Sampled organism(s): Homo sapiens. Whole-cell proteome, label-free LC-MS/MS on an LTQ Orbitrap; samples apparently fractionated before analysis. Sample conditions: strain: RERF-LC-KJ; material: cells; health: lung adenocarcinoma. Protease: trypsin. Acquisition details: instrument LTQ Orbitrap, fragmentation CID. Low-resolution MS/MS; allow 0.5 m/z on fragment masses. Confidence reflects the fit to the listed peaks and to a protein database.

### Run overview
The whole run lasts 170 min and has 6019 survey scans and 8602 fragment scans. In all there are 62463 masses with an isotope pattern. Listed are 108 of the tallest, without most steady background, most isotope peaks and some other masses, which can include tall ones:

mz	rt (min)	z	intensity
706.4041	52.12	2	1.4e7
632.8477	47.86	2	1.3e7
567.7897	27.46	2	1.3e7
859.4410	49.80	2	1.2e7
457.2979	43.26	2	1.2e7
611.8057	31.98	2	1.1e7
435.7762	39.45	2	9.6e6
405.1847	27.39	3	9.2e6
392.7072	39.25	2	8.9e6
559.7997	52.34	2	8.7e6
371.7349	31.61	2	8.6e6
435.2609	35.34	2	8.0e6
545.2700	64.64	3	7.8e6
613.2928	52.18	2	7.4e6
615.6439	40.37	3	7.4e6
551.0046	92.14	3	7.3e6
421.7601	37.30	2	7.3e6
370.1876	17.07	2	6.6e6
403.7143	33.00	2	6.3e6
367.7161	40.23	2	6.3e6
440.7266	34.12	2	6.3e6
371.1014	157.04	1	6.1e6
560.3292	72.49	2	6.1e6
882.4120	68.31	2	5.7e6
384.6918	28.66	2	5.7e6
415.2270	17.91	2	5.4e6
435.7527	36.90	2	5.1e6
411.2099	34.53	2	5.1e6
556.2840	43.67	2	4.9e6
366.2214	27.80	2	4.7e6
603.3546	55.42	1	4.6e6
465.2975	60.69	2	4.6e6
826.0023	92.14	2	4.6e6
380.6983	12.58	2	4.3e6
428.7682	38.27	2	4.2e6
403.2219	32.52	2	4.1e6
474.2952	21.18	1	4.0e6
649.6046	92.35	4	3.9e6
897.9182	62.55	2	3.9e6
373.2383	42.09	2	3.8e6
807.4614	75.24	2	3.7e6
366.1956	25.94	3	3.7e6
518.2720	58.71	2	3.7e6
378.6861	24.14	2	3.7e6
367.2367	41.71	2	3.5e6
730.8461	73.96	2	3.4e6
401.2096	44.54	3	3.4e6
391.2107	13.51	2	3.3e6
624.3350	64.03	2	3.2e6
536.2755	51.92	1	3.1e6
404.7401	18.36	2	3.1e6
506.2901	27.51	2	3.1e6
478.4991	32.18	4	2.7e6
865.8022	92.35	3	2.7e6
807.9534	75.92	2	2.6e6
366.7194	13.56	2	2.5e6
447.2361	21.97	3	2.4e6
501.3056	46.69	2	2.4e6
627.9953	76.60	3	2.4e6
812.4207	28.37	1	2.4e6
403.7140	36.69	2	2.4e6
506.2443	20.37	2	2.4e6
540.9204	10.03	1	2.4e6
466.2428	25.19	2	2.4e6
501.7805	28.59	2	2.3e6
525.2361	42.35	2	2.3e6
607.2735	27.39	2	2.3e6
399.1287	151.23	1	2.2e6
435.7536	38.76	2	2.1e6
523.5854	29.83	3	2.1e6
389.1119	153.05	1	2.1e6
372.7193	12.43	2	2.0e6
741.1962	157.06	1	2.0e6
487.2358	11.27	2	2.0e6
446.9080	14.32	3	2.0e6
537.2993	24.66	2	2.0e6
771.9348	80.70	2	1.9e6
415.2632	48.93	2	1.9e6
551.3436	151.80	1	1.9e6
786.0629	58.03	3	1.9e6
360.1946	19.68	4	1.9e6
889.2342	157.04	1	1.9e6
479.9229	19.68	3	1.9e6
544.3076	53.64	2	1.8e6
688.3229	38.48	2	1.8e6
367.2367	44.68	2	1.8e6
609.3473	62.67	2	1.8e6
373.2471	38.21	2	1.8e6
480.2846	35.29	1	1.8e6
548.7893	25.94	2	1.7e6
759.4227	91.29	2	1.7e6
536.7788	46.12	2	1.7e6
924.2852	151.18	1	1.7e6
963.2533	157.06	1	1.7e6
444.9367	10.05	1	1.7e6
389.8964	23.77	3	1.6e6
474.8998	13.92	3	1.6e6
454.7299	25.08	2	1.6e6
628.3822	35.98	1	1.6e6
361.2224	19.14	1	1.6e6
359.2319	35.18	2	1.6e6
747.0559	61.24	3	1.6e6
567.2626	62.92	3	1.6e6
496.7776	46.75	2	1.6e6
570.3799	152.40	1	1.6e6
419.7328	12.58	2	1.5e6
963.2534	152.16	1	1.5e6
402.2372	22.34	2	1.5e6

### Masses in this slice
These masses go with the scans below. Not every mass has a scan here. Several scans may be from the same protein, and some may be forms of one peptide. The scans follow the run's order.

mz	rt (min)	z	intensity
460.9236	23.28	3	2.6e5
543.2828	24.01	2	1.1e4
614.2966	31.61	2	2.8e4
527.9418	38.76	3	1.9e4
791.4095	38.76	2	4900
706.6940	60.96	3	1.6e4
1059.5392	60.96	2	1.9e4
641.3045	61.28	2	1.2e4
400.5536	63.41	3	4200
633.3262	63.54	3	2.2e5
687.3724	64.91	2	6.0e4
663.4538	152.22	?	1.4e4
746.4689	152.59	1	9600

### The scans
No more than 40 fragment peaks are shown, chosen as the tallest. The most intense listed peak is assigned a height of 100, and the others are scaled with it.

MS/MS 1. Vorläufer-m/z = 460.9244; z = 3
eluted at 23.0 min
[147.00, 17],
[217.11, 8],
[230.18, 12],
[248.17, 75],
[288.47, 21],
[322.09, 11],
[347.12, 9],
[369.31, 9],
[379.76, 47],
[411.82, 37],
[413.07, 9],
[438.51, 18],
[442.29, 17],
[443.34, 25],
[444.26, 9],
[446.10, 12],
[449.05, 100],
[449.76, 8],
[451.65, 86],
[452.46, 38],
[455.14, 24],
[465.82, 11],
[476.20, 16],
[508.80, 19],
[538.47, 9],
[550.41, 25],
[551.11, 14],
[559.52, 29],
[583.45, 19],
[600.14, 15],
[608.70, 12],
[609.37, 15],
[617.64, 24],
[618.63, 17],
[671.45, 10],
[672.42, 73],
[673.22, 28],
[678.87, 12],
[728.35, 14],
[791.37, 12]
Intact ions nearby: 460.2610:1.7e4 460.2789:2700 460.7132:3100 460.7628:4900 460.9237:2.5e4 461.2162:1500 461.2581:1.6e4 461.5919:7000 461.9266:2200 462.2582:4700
Peptide matches:
* SATSSSVSNVVITK at M+1 (45%)
* TVIGPDGHKEVTK (10%)
The fragments do not clearly separate these candidates.
What each peak is under the best match: 451.65 b10-H2O++, 248.17 y2, 559.52 y5, 443.34 y4-NH3, 617.64 b13++, 147.00 y1, 442.29 y4-H2O, 230.18 y2-H2O, 347.12 b4, 444.26 y4-NH3 isotope

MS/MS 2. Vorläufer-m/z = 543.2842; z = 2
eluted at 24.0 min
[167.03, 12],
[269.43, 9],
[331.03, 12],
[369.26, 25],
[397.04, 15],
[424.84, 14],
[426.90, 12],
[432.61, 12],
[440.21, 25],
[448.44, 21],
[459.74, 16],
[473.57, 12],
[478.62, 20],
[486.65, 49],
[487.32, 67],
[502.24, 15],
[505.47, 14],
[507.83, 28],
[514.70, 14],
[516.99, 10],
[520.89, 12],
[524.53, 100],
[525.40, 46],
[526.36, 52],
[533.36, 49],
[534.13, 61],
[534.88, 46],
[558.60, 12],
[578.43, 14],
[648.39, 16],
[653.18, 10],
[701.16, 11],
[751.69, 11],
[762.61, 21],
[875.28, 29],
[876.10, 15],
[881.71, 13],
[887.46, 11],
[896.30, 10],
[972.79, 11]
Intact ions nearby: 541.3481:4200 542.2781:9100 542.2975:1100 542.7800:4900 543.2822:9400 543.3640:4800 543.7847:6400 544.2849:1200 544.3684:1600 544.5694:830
Peptide matches:
* IPLNNGAGC[+71.0371]R (90%)
What each peak is: 486.65 y9++, 875.28 y8, 648.39 y6, 876.10 y8 isotope, 331.03 y2-H2O

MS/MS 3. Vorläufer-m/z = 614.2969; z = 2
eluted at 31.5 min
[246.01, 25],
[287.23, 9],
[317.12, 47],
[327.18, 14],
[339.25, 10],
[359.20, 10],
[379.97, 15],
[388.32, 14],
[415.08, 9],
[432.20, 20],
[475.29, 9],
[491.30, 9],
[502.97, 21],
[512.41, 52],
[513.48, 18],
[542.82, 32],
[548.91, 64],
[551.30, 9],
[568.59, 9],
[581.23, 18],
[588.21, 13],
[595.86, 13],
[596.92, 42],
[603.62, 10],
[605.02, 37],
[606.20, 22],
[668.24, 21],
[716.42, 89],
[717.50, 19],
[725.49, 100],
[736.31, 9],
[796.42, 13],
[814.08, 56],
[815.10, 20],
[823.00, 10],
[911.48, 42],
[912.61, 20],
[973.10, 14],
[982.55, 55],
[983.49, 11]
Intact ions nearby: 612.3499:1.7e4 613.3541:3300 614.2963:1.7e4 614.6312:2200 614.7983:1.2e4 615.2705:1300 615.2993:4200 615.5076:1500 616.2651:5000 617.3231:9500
Peptide matches:
* C[+71.0371]AADAGRPPGEL (90%)
What each peak is: 725.49 y7, 716.42 b7, 548.91 b11++, 982.55 y10, 512.41 y5, 317.12 b3, 911.48 y9, 605.02 p-H2O++, 246.01 b2, 668.24 y6, 432.20 b4, 912.61 y9 isotope, 717.50 b7 isotope, 513.48 y5 isotope, 796.42 y8, 983.49 y10 isotope, 415.08 y4, 475.29 a5

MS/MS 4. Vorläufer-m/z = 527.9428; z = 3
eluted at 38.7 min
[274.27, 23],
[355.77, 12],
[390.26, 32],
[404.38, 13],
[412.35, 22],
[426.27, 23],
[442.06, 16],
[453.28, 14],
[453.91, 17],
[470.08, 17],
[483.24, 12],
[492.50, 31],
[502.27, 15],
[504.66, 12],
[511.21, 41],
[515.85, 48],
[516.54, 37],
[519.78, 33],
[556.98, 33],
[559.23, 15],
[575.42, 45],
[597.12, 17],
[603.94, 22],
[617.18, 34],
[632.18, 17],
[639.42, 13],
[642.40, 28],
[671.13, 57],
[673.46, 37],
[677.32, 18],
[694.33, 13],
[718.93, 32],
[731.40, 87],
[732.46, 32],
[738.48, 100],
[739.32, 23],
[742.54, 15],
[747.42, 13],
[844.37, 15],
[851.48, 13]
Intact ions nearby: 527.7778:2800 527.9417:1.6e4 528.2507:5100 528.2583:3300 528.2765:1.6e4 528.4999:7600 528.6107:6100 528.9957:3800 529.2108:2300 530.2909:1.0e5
Peptide matches:
* FNSKYNPVGASELR (90%)
What each peak is: 731.40 y7, 575.42 y5, 617.18 y11++, 732.46 y7 isotope, 426.27 b7++, 632.18 y6, 851.48 b7

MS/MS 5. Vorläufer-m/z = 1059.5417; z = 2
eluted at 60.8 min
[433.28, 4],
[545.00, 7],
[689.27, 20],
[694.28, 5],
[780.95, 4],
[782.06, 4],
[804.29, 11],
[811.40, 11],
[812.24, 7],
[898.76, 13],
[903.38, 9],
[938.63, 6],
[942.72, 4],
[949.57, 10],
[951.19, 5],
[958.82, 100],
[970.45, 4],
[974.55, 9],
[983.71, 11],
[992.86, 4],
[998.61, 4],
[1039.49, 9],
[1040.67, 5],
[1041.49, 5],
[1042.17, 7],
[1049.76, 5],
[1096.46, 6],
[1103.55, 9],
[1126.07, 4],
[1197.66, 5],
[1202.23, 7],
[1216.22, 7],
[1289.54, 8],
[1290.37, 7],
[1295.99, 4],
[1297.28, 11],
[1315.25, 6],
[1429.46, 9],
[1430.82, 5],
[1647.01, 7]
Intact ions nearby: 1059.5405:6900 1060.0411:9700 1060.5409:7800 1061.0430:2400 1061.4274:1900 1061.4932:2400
Peptide matches:
* KNTELNEEQEVISNLETK (90%)
What each peak is: 804.29 y7, 811.40 b7-H2O, 903.38 y8, 1289.54 y11, 1290.37 y11 isotope, 938.63 y16++

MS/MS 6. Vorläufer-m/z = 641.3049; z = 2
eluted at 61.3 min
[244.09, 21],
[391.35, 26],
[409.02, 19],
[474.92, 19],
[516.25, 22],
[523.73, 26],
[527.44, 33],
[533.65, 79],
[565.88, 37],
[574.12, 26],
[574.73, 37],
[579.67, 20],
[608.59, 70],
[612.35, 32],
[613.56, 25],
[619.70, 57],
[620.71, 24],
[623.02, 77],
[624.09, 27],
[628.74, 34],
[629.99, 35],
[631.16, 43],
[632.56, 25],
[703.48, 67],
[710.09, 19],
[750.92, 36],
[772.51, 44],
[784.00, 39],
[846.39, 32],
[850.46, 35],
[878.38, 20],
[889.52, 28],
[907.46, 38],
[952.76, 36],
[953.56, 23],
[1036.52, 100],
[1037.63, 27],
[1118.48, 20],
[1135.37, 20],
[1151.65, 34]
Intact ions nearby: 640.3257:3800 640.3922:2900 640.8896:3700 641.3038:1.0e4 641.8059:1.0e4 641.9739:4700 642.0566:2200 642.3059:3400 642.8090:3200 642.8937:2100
Peptide matches:
* MNEGFEWQLK (99%)
What each peak is: 1036.52 y8, 703.48 y5, 907.46 y7, 850.46 y6, 889.52 y7-H2O, 1037.63 y8 isotope, 632.56 p-H2O++, 1118.48 b9-NH3, 1135.37 b9

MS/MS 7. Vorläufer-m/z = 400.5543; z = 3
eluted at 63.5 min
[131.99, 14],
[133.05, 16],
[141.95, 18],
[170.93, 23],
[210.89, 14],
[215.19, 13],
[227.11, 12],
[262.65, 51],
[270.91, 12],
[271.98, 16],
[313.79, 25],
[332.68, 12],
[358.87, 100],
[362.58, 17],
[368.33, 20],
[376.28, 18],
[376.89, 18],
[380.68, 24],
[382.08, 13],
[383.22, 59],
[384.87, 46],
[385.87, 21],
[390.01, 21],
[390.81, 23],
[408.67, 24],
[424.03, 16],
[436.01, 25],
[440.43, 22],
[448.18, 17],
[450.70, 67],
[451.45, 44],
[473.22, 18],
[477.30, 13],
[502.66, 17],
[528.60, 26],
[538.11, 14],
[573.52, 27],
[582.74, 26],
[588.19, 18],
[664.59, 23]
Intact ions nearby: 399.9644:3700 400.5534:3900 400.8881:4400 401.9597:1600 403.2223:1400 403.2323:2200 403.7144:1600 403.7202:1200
Peptide matches:
* APSQVSISASPR (60%)
What each peak is: 358.87 y7++ or y3, 408.67 y8++, 271.98 y2

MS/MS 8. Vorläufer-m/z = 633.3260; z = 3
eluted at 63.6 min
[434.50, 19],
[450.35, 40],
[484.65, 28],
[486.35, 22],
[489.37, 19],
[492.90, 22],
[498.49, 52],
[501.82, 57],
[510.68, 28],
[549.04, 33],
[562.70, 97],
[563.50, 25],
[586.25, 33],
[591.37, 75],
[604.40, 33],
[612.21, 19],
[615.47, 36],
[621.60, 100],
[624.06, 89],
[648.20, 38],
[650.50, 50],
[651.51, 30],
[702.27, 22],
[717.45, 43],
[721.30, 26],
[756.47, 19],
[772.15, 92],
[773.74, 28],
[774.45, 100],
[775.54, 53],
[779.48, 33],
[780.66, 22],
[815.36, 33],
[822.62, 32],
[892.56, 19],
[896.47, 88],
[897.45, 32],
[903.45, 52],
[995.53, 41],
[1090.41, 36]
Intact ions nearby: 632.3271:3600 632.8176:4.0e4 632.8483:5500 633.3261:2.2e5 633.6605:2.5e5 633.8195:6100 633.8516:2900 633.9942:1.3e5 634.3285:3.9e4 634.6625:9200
Peptide matches:
* IGDFGLATKVEYDGERK (50%)
What each peak is: 562.70 y9++, 896.47 y7, 501.82 b10++, 903.45 b9, 498.49 y8++, 995.53 y8, 648.20 b12++ or y11++, 604.40 y5, 897.45 y7 isotope, 492.90 b10-H2O++, 489.37 y4

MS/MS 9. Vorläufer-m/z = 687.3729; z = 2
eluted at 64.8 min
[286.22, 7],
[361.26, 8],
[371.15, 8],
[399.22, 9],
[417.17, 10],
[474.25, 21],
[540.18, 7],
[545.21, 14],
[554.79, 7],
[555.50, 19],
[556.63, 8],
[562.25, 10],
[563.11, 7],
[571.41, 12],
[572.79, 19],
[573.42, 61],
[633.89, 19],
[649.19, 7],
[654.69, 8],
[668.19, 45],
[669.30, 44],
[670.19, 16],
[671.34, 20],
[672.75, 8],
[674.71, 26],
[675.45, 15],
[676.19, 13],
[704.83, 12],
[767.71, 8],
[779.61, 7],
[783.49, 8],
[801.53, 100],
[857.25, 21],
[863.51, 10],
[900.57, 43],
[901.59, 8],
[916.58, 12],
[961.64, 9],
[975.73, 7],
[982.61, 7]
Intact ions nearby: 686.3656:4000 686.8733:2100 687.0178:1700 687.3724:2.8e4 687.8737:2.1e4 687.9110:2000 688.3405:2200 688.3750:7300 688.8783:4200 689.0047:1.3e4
Peptide matches:
* MVIQTPMTLSPR (40%)
What each peak is: 801.53 y7, 573.42 y5 or b5, 555.50 y5-H2O or b5-H2O

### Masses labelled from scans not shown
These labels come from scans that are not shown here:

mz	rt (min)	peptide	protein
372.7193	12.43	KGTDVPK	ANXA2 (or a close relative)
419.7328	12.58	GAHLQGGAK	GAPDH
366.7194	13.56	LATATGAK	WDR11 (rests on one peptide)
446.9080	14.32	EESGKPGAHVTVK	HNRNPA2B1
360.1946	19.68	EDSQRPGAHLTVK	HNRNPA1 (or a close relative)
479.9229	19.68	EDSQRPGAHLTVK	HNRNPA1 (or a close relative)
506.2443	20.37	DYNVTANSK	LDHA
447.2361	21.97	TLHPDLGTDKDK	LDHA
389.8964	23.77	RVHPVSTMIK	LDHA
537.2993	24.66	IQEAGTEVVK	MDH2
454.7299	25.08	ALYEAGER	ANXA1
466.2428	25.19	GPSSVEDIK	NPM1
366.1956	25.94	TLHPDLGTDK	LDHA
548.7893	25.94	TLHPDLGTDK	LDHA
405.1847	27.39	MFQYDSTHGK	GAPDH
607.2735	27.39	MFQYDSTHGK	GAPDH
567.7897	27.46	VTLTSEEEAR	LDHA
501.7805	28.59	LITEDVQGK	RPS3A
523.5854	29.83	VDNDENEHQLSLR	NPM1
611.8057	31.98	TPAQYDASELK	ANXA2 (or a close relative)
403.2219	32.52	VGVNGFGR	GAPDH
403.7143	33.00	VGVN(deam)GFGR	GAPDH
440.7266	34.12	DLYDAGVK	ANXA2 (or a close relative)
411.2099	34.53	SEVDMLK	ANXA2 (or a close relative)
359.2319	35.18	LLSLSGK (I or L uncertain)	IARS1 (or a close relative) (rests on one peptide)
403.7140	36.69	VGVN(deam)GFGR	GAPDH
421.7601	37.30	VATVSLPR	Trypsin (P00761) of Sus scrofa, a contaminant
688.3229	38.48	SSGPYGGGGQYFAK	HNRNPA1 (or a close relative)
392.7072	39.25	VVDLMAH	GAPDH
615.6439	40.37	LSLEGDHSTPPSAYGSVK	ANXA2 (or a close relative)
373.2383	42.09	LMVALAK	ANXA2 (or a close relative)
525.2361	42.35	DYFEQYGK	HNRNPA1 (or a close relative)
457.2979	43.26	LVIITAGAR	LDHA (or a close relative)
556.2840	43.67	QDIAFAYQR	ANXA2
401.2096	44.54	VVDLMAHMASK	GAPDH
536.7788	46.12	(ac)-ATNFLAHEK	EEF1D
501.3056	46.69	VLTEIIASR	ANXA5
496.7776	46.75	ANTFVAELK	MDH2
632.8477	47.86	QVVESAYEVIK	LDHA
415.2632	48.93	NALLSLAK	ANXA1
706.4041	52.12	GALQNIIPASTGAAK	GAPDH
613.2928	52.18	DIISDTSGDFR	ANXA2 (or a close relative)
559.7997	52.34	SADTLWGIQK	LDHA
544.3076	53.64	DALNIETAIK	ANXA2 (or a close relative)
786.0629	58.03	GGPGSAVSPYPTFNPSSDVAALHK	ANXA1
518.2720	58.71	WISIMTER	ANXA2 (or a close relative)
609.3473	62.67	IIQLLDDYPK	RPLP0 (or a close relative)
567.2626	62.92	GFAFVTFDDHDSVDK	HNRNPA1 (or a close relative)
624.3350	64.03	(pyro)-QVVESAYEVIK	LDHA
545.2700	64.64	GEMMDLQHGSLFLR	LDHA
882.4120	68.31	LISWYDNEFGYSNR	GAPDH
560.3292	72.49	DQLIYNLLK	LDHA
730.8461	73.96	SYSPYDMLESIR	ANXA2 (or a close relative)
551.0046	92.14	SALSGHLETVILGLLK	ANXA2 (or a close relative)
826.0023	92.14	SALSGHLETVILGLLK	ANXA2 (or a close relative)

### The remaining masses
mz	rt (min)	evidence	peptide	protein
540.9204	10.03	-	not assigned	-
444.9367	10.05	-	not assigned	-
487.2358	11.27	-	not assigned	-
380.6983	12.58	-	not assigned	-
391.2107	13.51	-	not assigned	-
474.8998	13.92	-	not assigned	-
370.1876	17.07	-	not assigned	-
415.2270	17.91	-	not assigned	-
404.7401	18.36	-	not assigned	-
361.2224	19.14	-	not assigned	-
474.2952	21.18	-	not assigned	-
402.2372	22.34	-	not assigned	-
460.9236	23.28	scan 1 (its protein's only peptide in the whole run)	SATSSSVSNVVITK at M+1 (only a guess)	EPS15, if the peptide is right (rests on one peptide)
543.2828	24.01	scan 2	IPLNNGAGC[+71.0371]R	ERGIC1
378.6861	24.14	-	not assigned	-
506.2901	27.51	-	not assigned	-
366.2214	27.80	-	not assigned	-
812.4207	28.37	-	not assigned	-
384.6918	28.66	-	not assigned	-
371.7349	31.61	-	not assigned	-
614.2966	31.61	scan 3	C[+71.0371]AADAGRPPGEL	SUMF2
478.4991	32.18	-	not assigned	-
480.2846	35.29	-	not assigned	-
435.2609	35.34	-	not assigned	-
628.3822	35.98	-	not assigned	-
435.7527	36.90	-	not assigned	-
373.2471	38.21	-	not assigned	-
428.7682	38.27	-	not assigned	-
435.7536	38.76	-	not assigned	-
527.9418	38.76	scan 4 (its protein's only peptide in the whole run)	FNSKYNPVGASELR	AMPD3 (rests on one peptide)
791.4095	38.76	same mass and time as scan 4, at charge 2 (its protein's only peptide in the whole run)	FNSKYNPVGASELR	AMPD3 (rests on one peptide)
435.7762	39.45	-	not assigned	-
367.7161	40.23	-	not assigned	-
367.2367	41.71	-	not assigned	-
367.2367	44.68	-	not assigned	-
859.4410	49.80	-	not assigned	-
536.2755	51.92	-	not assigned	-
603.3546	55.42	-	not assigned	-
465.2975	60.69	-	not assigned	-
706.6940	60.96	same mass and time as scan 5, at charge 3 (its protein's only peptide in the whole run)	KNTELNEEQEVISNLETK	POLQ (rests on one peptide)
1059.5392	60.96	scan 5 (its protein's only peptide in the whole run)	KNTELNEEQEVISNLETK	POLQ (rests on one peptide)
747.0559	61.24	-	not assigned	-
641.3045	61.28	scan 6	MNEGFEWQLK	DUSP12
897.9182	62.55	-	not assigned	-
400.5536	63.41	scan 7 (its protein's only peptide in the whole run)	APSQVSISASPR (uncertain)	NAV2, if the peptide is right (rests on one peptide)
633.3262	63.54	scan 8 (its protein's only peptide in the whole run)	IGDFGLATKVEYDGERK (uncertain)	PLK1, if the peptide is right (rests on one peptide)
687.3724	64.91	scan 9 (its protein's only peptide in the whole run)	MVIQTPMTLSPR (only a guess)	FAM186A, if the peptide is right (rests on one peptide)
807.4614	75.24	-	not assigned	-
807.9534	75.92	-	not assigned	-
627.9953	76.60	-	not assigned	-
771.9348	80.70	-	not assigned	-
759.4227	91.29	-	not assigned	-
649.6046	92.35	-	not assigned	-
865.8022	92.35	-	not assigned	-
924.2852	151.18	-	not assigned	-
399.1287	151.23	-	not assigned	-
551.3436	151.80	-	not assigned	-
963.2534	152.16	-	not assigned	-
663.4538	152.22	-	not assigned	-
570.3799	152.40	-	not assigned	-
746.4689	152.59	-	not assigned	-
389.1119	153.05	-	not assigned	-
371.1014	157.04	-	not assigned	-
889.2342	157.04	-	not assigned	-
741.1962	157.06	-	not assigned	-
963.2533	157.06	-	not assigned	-